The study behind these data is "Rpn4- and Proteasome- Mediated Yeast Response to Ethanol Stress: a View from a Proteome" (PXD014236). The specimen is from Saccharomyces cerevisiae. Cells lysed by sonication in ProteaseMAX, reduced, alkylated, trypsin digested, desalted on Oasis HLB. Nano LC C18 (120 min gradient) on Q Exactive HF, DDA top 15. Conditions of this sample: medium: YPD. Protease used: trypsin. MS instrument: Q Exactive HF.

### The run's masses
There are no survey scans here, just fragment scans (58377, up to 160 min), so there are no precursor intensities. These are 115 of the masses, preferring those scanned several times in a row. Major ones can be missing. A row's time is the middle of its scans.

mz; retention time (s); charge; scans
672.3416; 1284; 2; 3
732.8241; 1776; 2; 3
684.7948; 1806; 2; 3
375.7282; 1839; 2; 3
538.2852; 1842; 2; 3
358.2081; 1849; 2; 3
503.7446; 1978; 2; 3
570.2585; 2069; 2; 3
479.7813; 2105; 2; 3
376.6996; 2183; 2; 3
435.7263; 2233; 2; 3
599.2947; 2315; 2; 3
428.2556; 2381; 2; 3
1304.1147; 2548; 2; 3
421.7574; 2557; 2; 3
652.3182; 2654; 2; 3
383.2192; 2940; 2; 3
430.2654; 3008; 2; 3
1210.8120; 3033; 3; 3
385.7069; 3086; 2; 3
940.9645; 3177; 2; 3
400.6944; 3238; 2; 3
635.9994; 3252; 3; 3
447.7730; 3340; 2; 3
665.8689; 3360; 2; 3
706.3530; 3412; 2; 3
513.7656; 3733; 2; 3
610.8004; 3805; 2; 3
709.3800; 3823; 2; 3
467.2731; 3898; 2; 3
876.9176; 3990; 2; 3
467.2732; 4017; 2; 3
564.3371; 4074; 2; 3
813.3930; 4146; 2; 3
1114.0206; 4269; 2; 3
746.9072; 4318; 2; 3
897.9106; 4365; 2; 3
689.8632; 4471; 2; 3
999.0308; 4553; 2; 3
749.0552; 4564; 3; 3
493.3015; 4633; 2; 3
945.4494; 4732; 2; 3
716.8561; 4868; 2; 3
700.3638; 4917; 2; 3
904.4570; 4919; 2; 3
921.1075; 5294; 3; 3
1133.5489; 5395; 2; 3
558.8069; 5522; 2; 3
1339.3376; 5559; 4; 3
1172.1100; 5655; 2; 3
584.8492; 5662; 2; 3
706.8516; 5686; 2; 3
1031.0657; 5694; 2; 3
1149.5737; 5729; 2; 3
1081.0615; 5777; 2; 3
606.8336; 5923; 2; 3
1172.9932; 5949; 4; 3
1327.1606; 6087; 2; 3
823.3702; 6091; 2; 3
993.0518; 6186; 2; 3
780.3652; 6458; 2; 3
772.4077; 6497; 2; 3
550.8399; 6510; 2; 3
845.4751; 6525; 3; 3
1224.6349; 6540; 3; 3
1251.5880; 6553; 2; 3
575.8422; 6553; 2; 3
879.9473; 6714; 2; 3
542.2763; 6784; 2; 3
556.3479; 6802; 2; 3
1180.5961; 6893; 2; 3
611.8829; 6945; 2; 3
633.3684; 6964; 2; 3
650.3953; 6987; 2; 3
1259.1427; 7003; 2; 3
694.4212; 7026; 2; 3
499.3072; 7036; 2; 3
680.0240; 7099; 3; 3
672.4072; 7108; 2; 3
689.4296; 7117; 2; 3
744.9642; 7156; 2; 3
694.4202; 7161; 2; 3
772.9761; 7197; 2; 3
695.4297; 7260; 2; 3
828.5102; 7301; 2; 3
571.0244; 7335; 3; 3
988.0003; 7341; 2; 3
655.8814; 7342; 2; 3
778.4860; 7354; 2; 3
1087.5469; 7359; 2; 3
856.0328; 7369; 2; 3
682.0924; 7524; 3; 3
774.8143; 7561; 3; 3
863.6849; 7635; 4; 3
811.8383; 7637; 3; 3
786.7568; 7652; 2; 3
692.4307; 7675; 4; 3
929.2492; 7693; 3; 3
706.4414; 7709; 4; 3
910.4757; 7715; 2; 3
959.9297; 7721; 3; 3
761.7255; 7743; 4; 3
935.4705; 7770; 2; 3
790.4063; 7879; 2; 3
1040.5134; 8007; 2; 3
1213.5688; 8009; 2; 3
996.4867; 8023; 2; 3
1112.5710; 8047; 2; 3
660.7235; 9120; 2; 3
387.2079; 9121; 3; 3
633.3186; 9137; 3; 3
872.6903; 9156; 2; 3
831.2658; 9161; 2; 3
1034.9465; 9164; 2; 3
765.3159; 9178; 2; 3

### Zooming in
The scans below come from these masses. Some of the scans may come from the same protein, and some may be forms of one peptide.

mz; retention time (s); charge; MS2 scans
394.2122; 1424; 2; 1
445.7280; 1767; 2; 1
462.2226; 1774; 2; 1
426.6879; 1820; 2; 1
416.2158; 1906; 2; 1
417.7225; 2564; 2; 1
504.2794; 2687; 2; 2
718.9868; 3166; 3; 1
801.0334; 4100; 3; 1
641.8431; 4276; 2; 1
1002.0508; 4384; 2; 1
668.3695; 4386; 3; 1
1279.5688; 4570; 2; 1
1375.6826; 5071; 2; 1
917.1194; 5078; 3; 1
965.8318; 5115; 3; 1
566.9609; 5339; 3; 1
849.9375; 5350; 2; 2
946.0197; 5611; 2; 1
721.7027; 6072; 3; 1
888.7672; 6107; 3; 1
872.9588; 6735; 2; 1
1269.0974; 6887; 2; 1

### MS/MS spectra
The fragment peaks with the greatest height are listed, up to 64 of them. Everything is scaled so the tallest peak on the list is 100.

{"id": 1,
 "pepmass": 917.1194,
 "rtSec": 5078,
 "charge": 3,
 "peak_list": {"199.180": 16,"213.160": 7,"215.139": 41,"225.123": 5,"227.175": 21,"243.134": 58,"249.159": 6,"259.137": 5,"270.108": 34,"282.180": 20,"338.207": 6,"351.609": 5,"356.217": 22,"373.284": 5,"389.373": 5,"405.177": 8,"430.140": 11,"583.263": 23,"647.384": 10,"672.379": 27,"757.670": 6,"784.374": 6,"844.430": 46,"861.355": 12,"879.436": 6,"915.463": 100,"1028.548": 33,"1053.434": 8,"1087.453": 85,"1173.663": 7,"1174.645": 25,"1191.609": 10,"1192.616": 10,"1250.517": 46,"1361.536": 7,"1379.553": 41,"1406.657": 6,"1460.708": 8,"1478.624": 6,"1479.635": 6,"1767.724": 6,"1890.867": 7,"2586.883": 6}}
Marked peaks: a2 199.18, b2 227.18, PGD internal 270.11, C[+57.0215]PGD internal 430.14, y6 672.38, y8 844.43, y10 1028.55, y11 1191.61, y11 isotope 1192.62, y14 1460.71
Matches:
1. ILTSDGVTQTIC[+57.0215]PGDYIAGDNNGIVR (90%)
Source protein: 4-hydroxy-4-methyl-2-oxoglutarate aldolase (YER010C, P40011)

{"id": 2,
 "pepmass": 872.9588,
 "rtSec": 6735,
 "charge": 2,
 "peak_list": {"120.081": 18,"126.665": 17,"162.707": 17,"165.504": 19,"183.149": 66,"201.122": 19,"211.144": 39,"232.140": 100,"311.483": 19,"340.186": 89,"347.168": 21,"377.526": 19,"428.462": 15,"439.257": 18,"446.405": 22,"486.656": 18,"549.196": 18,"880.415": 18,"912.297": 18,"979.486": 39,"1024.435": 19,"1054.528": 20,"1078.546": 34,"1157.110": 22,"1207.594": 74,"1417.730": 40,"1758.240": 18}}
Marked peaks: y2 232.14, PLE internal 340.19, y3 347.17, DIPL internal 439.26, y7 880.42, y8 979.49, y9 1078.55, y10 1207.59, y12 1417.73
Matches:
1. VDIPLEVVQYIEDGR (99%)
Source protein: Mediator of RNA polymerase II transcription subunit 10 (NUT2, Q06213)

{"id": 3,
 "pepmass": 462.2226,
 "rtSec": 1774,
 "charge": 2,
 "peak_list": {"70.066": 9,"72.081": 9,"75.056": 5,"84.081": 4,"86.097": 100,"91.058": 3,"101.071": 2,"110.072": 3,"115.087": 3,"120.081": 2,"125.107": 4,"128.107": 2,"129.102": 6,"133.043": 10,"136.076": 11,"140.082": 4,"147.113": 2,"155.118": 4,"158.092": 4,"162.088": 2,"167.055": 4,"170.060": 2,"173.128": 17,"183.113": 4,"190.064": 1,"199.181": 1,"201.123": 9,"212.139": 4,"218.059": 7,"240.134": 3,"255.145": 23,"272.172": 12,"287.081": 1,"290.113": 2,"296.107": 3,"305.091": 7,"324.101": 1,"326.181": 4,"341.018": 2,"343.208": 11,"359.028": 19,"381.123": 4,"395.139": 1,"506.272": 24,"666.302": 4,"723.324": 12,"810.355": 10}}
Marked peaks: imm P 70.07, imm L/I 86.10, imm C(cam) 133.04, imm Y 136.08, y1-NH3 158.09, a2 173.13, b2-H2O 183.11, GC[+57.0215]-CO internal 190.06, b2 201.12, GC[+57.0215] internal 218.06, b3-H2O 240.13, y2-NH3 255.15, y2 272.17, SGC[+57.0215]-H2O internal 287.08, C[+57.0215]Y-CO internal 296.11, SGC[+57.0215] internal 305.09, C[+57.0215]Y internal 324.10, y3-NH3 326.18, y3 343.21, GC[+57.0215]Y internal 381.12, C[+57.0215]YA internal 395.14, y4 506.27, y5 666.30, y6 723.32, y7 810.36
Matches:
1. LSGC[+57.0215]YAPR (99%)
Source protein: Small ribosomal subunit protein eS4B (RPS4B, P0CX36)

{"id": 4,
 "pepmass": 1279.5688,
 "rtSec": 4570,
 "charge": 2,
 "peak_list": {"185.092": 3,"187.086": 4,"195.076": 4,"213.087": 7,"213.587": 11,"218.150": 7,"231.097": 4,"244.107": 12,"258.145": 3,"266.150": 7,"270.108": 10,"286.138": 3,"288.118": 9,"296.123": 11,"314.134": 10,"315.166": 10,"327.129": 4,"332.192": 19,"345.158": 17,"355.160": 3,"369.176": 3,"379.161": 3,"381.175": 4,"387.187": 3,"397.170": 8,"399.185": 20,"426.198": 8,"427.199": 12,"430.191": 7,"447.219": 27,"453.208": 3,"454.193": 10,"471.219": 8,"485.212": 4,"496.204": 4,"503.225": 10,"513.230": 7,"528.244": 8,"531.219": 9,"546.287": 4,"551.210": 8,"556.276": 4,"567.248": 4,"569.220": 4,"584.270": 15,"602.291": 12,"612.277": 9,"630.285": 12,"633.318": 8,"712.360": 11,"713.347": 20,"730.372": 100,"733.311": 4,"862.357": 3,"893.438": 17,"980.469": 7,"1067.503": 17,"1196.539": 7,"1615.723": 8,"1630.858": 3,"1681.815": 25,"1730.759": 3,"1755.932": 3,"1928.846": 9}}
Marked peaks: PS internal 185.09, ET-H2O internal 213.09, y2 218.15, ET internal 231.10, GW internal 244.11, a3 258.15, GET-H2O internal 270.11, b3 286.14, GET internal 288.12, PTD-H2O internal 296.12, PTD internal 314.13, y3-NH3 315.17, y3 332.19, TGW internal 345.16, b4-H2O 369.18, b4 387.19, PSVD internal 399.19, b5-H2O 426.20, y4-NH3 430.19, y4 447.22, PSVDN internal 513.23, y5 546.29, PSVDNA internal 584.27, a6 602.29, b6-H2O 612.28, b6 630.29, y6 633.32, y7-H2O 712.36, y7-NH3 713.35, y7 730.37, y8 893.44, y9 980.47, y10 1067.50, y11 1196.54, y15 1615.72, y16 1730.76, y18 1928.85
Matches:
1. VGETGWPTDGTNFESSYPSVDNAK (99%)
Source protein: Glucan 1,3-beta-glucosidase (BGL2, P15703)

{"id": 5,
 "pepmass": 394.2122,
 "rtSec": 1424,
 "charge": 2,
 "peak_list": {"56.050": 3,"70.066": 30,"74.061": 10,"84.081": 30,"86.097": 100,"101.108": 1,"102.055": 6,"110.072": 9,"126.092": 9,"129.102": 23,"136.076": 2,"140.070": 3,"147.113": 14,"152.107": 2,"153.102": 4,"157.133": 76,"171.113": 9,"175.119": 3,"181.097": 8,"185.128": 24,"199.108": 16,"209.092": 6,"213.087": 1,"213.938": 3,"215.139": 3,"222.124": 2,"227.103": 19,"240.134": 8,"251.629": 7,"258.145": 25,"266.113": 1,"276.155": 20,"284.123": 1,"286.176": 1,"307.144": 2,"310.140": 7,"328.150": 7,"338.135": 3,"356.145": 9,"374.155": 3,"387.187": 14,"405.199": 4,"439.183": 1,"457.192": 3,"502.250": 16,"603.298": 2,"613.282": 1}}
Marked peaks: imm P 70.07, imm T 74.06, imm K-NH3 84.08, imm L/I 86.10, imm K 101.11, imm E 102.06, y1-H2O 129.10, y1 147.11, a2 157.13, TP-CO internal 171.11, TP-H2O internal 181.10, b2 185.13, TP internal 199.11, PE-H2O internal 209.09, LT internal 215.14, PE internal 227.10, y4++ 251.63, y2-H2O 258.15, y2 276.16, b3 286.18, TPE-H2O internal 310.14, TPE internal 328.15, PEE-H2O internal 338.14, PEE internal 356.15, y3-H2O 387.19, y3 405.20, TPEE internal 457.19, y4 502.25, y5 603.30
Matches:
1. ALTPEEK (99%)
Source protein: Non-histone chromosomal protein 6A (NHP6A, P11632)

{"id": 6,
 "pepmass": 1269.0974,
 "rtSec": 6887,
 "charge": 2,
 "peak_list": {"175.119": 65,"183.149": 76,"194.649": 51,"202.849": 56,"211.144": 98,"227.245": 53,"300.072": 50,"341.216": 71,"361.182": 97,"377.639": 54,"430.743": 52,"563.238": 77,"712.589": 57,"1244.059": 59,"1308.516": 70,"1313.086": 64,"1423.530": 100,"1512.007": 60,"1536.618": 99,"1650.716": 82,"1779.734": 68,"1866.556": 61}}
Marked peaks: y1 175.12, y3 361.18, y5 563.24, y11 1308.52, y12 1423.53, y13 1536.62
Matches:
1. LYTGPLLEILDEVNC[+57.0215]QDSDADR selected as M+1 (90%)
Source protein: Altered inheritance of mitochondria protein 6 (AIM6, Q07716)

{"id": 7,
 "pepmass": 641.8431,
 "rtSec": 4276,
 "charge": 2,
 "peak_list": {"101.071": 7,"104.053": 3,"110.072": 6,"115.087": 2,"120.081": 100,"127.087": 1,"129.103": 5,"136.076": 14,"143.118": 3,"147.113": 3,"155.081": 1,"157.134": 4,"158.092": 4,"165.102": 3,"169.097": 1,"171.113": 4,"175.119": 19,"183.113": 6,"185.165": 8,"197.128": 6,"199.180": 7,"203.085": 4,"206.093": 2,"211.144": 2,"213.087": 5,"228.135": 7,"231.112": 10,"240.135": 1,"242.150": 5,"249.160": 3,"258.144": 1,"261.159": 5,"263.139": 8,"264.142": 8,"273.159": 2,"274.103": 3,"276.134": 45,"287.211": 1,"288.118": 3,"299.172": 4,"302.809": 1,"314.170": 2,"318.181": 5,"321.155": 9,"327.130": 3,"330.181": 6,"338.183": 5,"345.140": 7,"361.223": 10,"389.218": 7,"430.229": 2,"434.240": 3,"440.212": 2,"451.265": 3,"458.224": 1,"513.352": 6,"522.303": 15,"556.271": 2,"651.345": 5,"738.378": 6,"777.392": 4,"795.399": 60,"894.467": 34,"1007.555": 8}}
Marked peaks: a2 101.07, imm F 120.08, imm Y 136.08, y1-NH3 158.09, y1 175.12, FL internal 261.16, GSE internal 274.10, b3 276.13, SEA internal 288.12, EAL internal 314.17, GFL internal 318.18, y2-NH3 321.16, y2 338.18, GSEA internal 345.14, a4 361.22, b4 389.22, y3-NH3 434.24, y3 451.27, y4 522.30, y5 651.35, y6 738.38, y7-H2O 777.39, y7 795.40, y8 894.47, y9 1007.56
Matches:
1. AGFLVGSEALYR (99%)
Source protein: Glucan 1,3-beta-glucosidase (BGL2, P15703)

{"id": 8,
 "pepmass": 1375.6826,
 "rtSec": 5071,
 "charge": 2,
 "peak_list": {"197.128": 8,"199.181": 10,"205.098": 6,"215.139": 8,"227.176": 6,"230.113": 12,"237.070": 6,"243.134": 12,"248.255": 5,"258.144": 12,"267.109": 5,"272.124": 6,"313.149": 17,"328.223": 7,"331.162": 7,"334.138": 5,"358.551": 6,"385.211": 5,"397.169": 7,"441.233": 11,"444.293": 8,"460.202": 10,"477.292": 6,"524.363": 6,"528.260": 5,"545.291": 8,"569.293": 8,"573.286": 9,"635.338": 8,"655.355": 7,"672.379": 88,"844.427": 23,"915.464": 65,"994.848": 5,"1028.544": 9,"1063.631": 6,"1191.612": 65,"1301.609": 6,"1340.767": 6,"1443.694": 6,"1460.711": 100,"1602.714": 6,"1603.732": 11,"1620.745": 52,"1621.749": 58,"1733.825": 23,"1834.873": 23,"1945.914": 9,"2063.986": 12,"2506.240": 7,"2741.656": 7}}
Marked peaks: LT-H2O internal 197.13, a2 199.18, LT internal 215.14, b2 227.18, TQ internal 230.11, GVT internal 258.14, DGV internal 272.12, TQT-H2O internal 313.15, b3 328.22, TQT internal 331.16, y4 444.29, b6-H2O 569.29, y6-NH3 655.36, y6 672.38, y8 844.43, y10 1028.54, y11 1191.61, y14 1460.71, y15 1620.75, y15 isotope 1621.75, y16 1733.83, b17 1834.87, b19-NH3 1945.91, y19 2063.99
Matches:
1. ILTSDGVTQTIC[+57.0215]PGDYIAGDNNGIVR selected as M+1 (99%)
Source protein: 4-hydroxy-4-methyl-2-oxoglutarate aldolase (YER010C, P40011)

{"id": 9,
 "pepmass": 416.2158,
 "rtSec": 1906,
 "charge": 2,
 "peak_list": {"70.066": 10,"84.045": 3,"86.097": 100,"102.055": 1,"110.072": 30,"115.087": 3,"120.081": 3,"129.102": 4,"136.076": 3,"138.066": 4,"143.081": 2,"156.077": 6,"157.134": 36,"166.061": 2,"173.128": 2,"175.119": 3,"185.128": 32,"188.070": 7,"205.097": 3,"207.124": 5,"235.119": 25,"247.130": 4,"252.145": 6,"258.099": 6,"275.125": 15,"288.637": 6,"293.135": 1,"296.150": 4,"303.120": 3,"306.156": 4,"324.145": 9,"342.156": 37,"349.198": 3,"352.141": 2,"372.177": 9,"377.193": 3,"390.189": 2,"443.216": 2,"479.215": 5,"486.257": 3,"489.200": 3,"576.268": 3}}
Marked peaks: imm P 70.07, imm L/I 86.10, imm H 110.07, AA-CO internal 115.09, AA internal 143.08, a2 157.13, b2 185.13, y1 205.10, PH-CO internal 207.12, PH internal 235.12, HH-CO internal 247.13, HH internal 275.13, y4++ 288.64, APH internal 306.16, y2-H2O 324.15, y2 342.16, PHH internal 372.18, AAPH internal 377.19, APHH internal 443.22, y3 479.22, y4 576.27
Matches:
1. LAAPHHW (98%)
Source protein: Small ribosomal subunit protein eS4B (RPS4B, P0CX36)

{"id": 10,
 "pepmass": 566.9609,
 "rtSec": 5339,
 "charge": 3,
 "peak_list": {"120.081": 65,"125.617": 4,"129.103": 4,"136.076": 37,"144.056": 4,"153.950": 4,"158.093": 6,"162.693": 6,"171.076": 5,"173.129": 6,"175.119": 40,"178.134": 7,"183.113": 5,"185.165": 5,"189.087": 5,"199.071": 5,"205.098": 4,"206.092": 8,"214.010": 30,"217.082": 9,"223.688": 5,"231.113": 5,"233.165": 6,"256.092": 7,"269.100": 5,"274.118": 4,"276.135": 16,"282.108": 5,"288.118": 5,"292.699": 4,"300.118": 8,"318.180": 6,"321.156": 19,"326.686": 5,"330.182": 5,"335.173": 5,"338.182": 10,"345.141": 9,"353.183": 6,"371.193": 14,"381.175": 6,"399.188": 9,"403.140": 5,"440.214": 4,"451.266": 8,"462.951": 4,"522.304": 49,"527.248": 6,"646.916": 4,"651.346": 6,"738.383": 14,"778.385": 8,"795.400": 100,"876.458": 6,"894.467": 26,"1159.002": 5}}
Relative to scan 7, the neutral mass is about 416.19 Da heavier. Shared peaks include that scan's y1, y2, y3, y4, y5, y6, y7 and y8.
Marked peaks: imm F 120.08, imm Y 136.08, y1-NH3 158.09, y1 175.12, a2 189.09, b2-H2O 199.07, GF internal 205.10, b2 217.08, AGF internal 276.14, SEA internal 288.12, b3-H2O 300.12, GFL internal 318.18, y2-NH3 321.16, y2 338.18, GSEA internal 345.14, b4-H2O 399.19, y3 451.27, y4 522.30, b6-H2O 527.25, y5 651.35, y6 738.38, y7 795.40, y8-H2O 876.46, y8 894.47
Matches:
1. ESTVAGFLVGSEALYR (99%)
Source protein: Glucan 1,3-beta-glucosidase (BGL2, P15703)

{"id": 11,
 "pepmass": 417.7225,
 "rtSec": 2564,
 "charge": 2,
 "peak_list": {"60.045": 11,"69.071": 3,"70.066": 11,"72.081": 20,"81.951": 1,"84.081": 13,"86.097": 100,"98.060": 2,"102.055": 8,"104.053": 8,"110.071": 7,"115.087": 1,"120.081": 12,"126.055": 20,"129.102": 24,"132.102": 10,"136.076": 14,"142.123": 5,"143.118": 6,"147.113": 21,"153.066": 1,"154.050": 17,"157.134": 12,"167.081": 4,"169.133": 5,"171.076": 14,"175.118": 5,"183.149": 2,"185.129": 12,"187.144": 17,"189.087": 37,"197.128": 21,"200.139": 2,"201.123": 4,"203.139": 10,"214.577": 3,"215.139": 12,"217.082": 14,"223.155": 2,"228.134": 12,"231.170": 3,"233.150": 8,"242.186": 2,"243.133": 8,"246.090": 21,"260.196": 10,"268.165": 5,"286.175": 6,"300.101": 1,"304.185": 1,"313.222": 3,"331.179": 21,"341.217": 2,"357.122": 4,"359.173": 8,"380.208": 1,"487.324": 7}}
Marked peaks: a1 60.05, imm K-NH3 84.08, imm L/I 86.10, imm E 102.06, imm M 104.05, y1-H2O 129.10, y1 147.11, a2 189.09, b2 217.08, GGL internal 228.13, y2-H2O 242.19, MGG internal 246.09, y2 260.20, GGLI internal 341.22, MGGL internal 359.17, y5 487.32
Matches:
1. SEMGGLIK (90%)
Source protein: S-(hydroxymethyl)glutathione dehydrogenase (SFA1, P32771)

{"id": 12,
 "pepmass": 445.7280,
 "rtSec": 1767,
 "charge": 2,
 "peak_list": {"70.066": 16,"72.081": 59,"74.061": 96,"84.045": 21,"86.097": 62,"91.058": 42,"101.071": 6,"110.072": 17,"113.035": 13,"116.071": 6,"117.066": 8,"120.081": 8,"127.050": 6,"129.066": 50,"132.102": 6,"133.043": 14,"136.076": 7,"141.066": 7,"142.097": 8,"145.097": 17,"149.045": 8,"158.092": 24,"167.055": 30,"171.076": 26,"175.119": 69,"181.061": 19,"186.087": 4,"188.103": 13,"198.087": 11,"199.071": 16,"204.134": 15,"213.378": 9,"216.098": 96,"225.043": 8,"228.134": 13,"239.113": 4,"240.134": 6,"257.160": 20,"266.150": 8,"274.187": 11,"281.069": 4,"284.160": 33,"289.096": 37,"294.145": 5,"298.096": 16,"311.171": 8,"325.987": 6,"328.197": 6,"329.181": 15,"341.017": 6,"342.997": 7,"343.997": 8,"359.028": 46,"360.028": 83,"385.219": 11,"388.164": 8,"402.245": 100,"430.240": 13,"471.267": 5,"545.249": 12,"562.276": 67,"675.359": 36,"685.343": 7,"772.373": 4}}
Marked peaks: imm V 72.08, a1 74.06, imm L/I 86.10, GA-CO internal 101.07, GA internal 129.07, imm C(cam) 133.04, y1-NH3 158.09, y1 175.12, a2 188.10, b2-H2O 198.09, b2-NH3 199.07, b2 216.10, NL internal 228.13, y2-NH3 257.16, y2 274.19, C[+57.0215]GA internal 289.10, b3-H2O 311.17, y3-NH3 328.20, b3 329.18, y4-NH3 385.22, NLC[+57.0215] internal 388.16, y4 402.25, y5-NH3 545.25, y5 562.28, y6 675.36, y7-NH3 772.37
Matches:
1. TNLC[+57.0215]GAVR (99%)
Source protein: S-(hydroxymethyl)glutathione dehydrogenase (SFA1, P32771)

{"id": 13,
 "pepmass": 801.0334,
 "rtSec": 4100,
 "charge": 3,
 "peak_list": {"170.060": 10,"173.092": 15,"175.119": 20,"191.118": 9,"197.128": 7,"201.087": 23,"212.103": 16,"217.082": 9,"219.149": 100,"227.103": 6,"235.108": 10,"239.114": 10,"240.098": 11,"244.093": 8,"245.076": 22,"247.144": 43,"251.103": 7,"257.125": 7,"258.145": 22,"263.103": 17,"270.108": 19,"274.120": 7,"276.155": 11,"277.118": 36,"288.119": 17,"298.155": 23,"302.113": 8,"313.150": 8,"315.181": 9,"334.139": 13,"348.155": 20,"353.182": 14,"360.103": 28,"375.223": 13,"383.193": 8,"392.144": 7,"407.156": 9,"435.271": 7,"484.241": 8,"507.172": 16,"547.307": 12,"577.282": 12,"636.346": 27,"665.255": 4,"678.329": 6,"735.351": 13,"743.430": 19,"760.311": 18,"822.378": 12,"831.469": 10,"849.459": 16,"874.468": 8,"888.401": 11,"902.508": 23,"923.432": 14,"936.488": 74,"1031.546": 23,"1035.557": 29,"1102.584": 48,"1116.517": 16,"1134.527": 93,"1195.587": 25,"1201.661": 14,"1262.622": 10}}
Marked peaks: a2 219.15, b2 247.14, y2-H2O 258.15, y2 276.16, PNT internal 313.15, AFD internal 334.14, FEA internal 348.16, DED internal 360.10, y3 375.22, FDE internal 392.14, FDED internal 507.17, y5 577.28, y6 678.33, y7 735.35, y8 822.38, y9 923.43, y11-H2O 1116.52, y11 1134.53, y12 1262.62
Matches:
1. VFEAFDEDWKPNTSGTSDVEK (99%)
Source protein: Glucan 1,3-beta-glucosidase (BGL2, P15703)

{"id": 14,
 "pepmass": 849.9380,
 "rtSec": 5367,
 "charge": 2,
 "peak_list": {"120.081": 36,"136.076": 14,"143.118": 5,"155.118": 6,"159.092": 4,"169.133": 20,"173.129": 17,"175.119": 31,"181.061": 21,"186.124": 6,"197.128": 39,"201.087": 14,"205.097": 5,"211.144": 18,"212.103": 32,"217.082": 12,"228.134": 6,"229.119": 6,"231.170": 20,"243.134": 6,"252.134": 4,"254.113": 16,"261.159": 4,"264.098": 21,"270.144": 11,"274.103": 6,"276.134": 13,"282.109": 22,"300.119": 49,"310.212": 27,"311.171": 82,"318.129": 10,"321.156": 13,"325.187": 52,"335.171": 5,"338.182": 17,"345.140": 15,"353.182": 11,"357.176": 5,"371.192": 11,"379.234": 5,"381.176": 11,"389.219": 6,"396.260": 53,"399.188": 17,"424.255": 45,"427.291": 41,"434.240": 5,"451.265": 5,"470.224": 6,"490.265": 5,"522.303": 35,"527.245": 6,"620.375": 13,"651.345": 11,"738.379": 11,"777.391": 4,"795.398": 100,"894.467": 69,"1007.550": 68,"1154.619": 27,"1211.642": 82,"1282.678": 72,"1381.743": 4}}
The same neutral mass as scan 10, at another charge and at about the same time. Shared peaks include scan 10's y1, y2, y3, y4, y5, y6, y7 and y8.
Marked peaks: imm F 120.08, imm Y 136.08, y1 175.12, EA internal 201.09, GF internal 205.10, b2 217.08, VAG internal 228.13, FL internal 261.16, GSE internal 274.10, AGF internal 276.13, b3-H2O 300.12, b3 318.13, y2-NH3 321.16, y2 338.18, GSEA internal 345.14, AGFL internal 389.22, b4-H2O 399.19, y3-NH3 434.24, y3 451.27, b5-H2O 470.22, y4 522.30, b6-H2O 527.25, y5 651.35, y6 738.38, y7-H2O 777.39, y7 795.40, y8 894.47, y9 1007.55, y10 1154.62, y11 1211.64, y12 1282.68, y13 1381.74
Matches:
1. ESTVAGFLVGSEALYR (99%)
Source protein: Glucan 1,3-beta-glucosidase (BGL2, P15703)

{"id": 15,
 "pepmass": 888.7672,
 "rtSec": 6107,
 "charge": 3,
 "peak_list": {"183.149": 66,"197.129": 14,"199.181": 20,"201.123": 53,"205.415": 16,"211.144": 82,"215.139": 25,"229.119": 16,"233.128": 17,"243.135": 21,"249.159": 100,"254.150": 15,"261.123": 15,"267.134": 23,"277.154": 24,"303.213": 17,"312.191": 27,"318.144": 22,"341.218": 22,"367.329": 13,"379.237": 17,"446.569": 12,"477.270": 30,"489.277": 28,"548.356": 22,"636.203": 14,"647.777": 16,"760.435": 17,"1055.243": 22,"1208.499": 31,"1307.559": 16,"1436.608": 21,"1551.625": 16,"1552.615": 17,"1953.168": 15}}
Marked peaks: a2 249.16, b2 277.15, y2 303.21, y4 489.28, y10 1208.50, y11 1307.56, y12 1436.61, y13 1551.63, y13 isotope 1552.62
Matches:
1. LYTGPLLEILDEVNC[+57.0215]QDSDADRK (90%)
Source protein: Altered inheritance of mitochondria protein 6 (AIM6, Q07716)

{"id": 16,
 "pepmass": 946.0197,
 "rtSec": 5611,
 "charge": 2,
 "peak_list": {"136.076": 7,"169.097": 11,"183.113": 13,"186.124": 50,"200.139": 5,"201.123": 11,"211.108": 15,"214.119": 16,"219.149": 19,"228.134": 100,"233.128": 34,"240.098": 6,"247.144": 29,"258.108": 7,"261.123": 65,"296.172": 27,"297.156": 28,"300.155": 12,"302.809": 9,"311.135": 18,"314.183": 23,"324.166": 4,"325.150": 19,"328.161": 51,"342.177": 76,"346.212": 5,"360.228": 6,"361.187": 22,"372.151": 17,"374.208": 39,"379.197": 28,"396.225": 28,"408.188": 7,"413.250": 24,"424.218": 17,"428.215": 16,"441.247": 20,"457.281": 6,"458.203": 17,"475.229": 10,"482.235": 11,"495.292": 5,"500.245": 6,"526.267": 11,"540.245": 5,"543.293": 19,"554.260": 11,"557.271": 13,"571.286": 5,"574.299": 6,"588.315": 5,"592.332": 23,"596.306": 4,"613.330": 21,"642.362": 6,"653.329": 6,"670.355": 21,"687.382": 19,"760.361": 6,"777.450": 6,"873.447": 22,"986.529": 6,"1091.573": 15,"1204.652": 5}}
Marked peaks: imm Y 136.08, a2 200.14, y2-H2O 201.12, b2-NH3 211.11, b2 228.13, IGE internal 300.16, a3 314.18, b3-H2O 324.17, b3-NH3 325.15, NNV internal 328.16, b3 342.18, VFV internal 346.21, FVI internal 360.23, NVF internal 361.19, GEQG internal 372.15, PYI internal 374.21, a4 413.25, b4-NH3 424.22, IGEQ internal 428.22, b4 441.25, NNVF internal 475.23, b5-NH3 571.29, b5 588.32, y5 592.33, b6-NH3 670.36, b6 687.38, y7 777.45, b9 986.53, y10 1091.57, y11 1204.65
Matches:
1. LNNVFVIGEQGKPYISL (99%)
Source protein: Small ribosomal subunit protein eS4B (RPS4B, P0CX36)

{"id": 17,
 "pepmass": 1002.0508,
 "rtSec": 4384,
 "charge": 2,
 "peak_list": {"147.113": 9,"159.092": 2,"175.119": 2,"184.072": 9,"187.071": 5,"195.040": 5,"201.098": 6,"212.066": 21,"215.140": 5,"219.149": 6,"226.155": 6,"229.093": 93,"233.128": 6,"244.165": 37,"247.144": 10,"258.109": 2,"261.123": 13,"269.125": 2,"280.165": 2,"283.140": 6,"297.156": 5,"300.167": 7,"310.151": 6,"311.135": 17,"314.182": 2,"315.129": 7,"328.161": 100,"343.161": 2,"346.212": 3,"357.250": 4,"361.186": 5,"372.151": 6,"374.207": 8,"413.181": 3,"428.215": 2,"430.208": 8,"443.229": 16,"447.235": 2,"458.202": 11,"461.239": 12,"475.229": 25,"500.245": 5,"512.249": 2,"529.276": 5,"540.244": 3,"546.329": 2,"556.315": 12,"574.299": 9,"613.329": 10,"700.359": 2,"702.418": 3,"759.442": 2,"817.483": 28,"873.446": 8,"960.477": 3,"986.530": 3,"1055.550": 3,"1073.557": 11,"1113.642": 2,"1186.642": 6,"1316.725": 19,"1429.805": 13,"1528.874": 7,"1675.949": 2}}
Marked peaks: y1 147.11, GE internal 187.07, a2 201.10, b2-NH3 212.07, VF-CO internal 219.15, y2-H2O 226.16, b2 229.09, PY-CO internal 233.13, y2 244.17, VF internal 247.14, EQ internal 258.11, PY internal 261.12, a3 300.17, b3-H2O 310.15, b3-NH3 311.14, QGK internal 314.18, GEQ internal 315.13, b3 328.16, VFV internal 346.21, y3 357.25, NVF internal 361.19, GEQG internal 372.15, PYI internal 374.21, IGEQ internal 428.22, a4 447.24, b4-NH3 458.20, PYIS internal 461.24, b4 475.23, b5 574.30, y6-H2O 702.42, y7 817.48, b8 873.45, y12 1316.73, y13 1429.81, y14 1528.87, y15 1675.95
Matches:
1. NNVFVIGEQGKPYISLPK (99%)
Source protein: Small ribosomal subunit protein eS4B (RPS4B, P0CX36)

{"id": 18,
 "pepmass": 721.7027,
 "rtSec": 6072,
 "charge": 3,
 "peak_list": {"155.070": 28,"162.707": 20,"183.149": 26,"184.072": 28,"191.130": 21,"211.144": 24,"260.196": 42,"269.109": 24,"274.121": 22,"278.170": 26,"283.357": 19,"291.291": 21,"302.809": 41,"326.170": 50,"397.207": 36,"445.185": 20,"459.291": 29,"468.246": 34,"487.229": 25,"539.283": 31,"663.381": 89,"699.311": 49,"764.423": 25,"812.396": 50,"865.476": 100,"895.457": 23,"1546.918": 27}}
Marked peaks: PL-CO internal 183.15, PL internal 211.14, y2 260.20, C[+57.0215]L internal 274.12, PLD internal 326.17, b4 397.21, y5 459.29, b5 468.25, b6 539.28, y7 663.38, b7 699.31, y8 764.42, b8 812.40, y9 865.48
Matches:
1. APLDAAC[+57.0215]LLGC[+57.0215]GVTTGFGAALK (90%)
Source protein: S-(hydroxymethyl)glutathione dehydrogenase (SFA1, P32771)

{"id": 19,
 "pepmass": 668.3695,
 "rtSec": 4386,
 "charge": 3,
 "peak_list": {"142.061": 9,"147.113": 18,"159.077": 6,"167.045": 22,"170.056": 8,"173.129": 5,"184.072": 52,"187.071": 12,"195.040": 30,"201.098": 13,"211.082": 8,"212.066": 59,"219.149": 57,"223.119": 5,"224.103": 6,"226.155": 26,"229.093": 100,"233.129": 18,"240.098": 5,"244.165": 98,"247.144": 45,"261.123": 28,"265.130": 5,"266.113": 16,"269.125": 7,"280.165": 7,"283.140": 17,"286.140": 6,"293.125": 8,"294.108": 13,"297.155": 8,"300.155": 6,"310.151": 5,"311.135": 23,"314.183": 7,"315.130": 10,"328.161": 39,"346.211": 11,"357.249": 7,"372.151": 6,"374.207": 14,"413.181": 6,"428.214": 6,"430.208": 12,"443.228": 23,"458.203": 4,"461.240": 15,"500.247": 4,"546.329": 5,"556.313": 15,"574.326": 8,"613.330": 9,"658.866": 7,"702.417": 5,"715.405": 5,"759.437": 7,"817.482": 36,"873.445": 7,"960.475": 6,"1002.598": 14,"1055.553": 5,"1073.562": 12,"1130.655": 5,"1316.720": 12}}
Same neutral mass as scan 17, at another charge and at about the same time. Shared peaks include scan 17's b2, b3, b8, y1, y2, y3, y7 and y12.
Marked peaks: y1 147.11, GE-CO internal 159.08, GE internal 187.07, a2 201.10, b2-H2O 211.08, b2-NH3 212.07, VF-CO internal 219.15, y2-H2O 226.16, b2 229.09, PY-CO internal 233.13, y2 244.17, VF internal 247.14, PY internal 261.12, IGE internal 300.16, b3-H2O 310.15, b3-NH3 311.14, QGK internal 314.18, GEQ internal 315.13, b3 328.16, VFV internal 346.21, y3 357.25, GEQG internal 372.15, PYI internal 374.21, IGEQ internal 428.21, b4-NH3 458.20, PYIS internal 461.24, PYISL internal 574.33, y12++ 658.87, y6-H2O 702.42, y13++ 715.41, y7 817.48, b8 873.45, y9 1002.60, y10 1130.66, y12 1316.72
Matches:
1. NNVFVIGEQGKPYISLPK (99%)
Source protein: Small ribosomal subunit protein eS4B (RPS4B, P0CX36)

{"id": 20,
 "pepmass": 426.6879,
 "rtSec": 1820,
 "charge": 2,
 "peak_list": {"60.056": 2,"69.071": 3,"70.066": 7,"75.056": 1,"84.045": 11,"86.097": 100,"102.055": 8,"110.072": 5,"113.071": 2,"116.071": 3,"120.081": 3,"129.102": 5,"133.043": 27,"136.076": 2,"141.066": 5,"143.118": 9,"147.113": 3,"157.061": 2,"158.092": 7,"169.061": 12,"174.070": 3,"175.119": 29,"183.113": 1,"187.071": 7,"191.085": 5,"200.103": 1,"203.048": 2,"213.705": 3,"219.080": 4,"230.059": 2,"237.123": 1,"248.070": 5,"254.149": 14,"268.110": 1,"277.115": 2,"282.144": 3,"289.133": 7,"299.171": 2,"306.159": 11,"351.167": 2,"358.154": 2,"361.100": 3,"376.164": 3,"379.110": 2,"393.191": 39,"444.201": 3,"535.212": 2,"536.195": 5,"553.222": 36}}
Marked peaks: imm E-H2O 84.05, imm L/I 86.10, a1 102.06, imm C(cam) 133.04, y1-NH3 158.09, b2-H2O 169.06, y1 175.12, b2 187.07, SM-CO internal 191.09, SM internal 219.08, C[+57.0215]S-H2O internal 230.06, C[+57.0215]S internal 248.07, y4-H2O++ 268.11, y4++ 277.12, b3-H2O 282.14, y2-NH3 289.13, y2 306.16, C[+57.0215]SM-H2O internal 361.10, y3-NH3 376.16, C[+57.0215]SM internal 379.11, y3 393.19, y4-H2O 535.21, y4-NH3 536.20, y4 553.22
Matches:
1. EGIC[+57.0215]SMR (99%)
Source protein: Glucan 1,3-beta-glucosidase (BGL2, P15703)

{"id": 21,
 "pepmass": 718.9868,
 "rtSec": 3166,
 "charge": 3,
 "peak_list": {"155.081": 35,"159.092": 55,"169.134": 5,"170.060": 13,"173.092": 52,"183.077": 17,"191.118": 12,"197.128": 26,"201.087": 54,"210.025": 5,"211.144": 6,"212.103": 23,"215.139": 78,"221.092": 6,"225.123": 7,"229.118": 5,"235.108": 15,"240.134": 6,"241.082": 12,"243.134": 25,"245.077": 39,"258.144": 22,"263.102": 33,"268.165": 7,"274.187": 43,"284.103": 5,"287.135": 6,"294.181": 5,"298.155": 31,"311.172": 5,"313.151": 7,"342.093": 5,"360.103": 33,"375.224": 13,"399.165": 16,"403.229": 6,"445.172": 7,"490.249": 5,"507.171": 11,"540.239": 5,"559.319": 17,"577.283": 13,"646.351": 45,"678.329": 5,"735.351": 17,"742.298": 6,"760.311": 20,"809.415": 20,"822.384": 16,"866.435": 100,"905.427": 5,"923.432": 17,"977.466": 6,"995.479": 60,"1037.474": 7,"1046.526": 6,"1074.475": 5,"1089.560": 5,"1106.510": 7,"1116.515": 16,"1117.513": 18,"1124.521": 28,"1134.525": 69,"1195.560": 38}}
Compared with scan 13, this peptide measures about 246.14 Da lighter. The peaks in common include scan 13's y3, y5, y6, y7, y8, y9 and y11.
Marked peaks: imm W 159.09, a2 173.09, b2-H2O 183.08, b2 201.09, y2-H2O 258.14, PNT internal 313.15, DED-H2O internal 342.09, DED internal 360.10, y3 375.22, b4-H2O 445.17, y4 490.25, FDED internal 507.17, y5 577.28, y6 678.33, y7 735.35, y8 822.38, y9-H2O 905.43, y9 923.43, y10 1037.47, y11-H2O 1116.52, y11-H2O isotope 1117.51, y11 1134.53
Matches:
1. EAFDEDWKPNTSGTSDVEK (99%)
Source protein: Glucan 1,3-beta-glucosidase (BGL2, P15703)

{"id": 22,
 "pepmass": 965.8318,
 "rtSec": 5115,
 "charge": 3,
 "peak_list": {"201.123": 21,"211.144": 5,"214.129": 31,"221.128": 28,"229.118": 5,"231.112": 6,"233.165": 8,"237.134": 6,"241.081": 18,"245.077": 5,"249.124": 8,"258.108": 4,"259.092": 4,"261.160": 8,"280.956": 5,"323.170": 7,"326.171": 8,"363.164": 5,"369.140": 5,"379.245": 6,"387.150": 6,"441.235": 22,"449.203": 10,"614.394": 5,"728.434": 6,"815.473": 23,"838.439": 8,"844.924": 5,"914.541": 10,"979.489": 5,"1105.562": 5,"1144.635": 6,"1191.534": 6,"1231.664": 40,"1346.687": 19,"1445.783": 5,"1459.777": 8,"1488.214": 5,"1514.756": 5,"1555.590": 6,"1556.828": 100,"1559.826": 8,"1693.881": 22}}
Marked peaks: LD-CO internal 201.12, PL internal 211.14, a2 221.13, LD internal 229.12, b2-H2O 231.11, VH internal 237.13, EE-H2O internal 241.08, b2 249.12, QE internal 258.11, EE internal 259.09, PLD internal 326.17, QEE-H2O internal 369.14, QEE internal 387.15, y5 614.39, y6 728.43, y7 815.47, y15-H2O++ 838.44, y8 914.54, y10 1144.64, y11 1231.66, y12 1346.69, y13 1459.78, y14 1556.83, y15 1693.88
Matches:
1. FTGQEEQIGIVHPLDSTEVSNLVQVR (90%)
Source protein: Myosin-1 (MYO1, P08964)

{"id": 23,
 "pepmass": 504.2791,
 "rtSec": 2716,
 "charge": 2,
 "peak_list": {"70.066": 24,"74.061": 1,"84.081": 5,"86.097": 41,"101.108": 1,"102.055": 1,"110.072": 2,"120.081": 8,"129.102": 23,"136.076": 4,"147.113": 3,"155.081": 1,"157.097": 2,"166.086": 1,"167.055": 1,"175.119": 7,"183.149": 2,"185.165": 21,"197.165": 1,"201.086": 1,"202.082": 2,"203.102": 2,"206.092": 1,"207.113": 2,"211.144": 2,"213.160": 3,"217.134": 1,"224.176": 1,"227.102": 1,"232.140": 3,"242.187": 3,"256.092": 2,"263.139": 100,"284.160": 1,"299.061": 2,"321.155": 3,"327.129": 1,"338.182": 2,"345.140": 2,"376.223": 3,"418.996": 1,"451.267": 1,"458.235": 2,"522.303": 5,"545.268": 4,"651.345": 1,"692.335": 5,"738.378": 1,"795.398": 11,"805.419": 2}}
Compared with scan 7, this peptide measures about 275.13 Da lighter. Recurring here: that scan's y1, y2, y3, y4, y5, y6 and y7.
Marked peaks: imm L/I 86.10, imm E 102.06, imm Y 136.08, y1 175.12, a2 185.17, b2 213.16, a3 242.19, y2-NH3 321.16, y2 338.18, GSEA internal 345.14, y3 451.27, y4 522.30, y5 651.35, y6 738.38, y7 795.40
Matches:
1. LVGSEALYR (98%)
Source protein: Glucan 1,3-beta-glucosidase (BGL2, P15703)

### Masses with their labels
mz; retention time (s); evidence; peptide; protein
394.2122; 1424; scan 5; ALTPEEK; NHP6A
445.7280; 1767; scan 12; TNLC[+57.0215]GAVR; SFA1
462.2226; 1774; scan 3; LSGC[+57.0215]YAPR; RPS4B
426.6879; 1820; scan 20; EGIC[+57.0215]SMR; BGL2
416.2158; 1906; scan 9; LAAPHHW; RPS4B
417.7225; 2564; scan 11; SEMGGLIK; SFA1
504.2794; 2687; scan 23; LVGSEALYR; BGL2
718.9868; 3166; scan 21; EAFDEDWKPNTSGTSDVEK; BGL2
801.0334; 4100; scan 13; VFEAFDEDWKPNTSGTSDVEK; BGL2
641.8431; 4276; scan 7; AGFLVGSEALYR; BGL2
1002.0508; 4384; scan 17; NNVFVIGEQGKPYISLPK; RPS4B
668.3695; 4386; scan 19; NNVFVIGEQGKPYISLPK; RPS4B
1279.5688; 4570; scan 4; VGETGWPTDGTNFESSYPSVDNAK; BGL2
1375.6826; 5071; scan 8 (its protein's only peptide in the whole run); ILTSDGVTQTIC[+57.0215]PGDYIAGDNNGIVR selected as M+1; YER010C (rests on one peptide)
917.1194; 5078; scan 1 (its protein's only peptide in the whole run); ILTSDGVTQTIC[+57.0215]PGDYIAGDNNGIVR; YER010C (rests on one peptide)
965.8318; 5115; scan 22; FTGQEEQIGIVHPLDSTEVSNLVQVR; MYO1
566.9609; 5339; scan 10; ESTVAGFLVGSEALYR; BGL2
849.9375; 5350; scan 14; ESTVAGFLVGSEALYR; BGL2
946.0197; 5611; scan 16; LNNVFVIGEQGKPYISL; RPS4B
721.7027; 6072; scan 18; APLDAAC[+57.0215]LLGC[+57.0215]GVTTGFGAALK; SFA1
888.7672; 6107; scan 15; LYTGPLLEILDEVNC[+57.0215]QDSDADRK; AIM6
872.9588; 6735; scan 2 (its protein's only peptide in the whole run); VDIPLEVVQYIEDGR; NUT2 (rests on one peptide)
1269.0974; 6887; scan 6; LYTGPLLEILDEVNC[+57.0215]QDSDADR selected as M+1; AIM6

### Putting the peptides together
- Scans 3, 9, 16, 17 and 19: 4 peptides of Small ribosomal subunit protein eS4B (RPS4B, P0CX36). These scans cover residues 12-18, 23-30 and 222-240 of its 261 residues.
- Scans 4, 7, 10, 13, 14, 20, 21 and 23: 7 peptides of Glucan 1,3-beta-glucosidase (BGL2, P15703). These scans cover residues 113-128, 231-254, 259-265 and 273-293 of its 313 residues.
- Scans 6 and 15: 2 peptides of Altered inheritance of mitochondria protein 6 (AIM6, Q07716). These scans cover residues 171-193 of its 390 residues.
- Scans 11, 12 and 18: 3 peptides of S-(hydroxymethyl)glutathione dehydrogenase (SFA1, P32771). These scans cover residues 112-119, 169-190 and 334-341 of its 386 residues.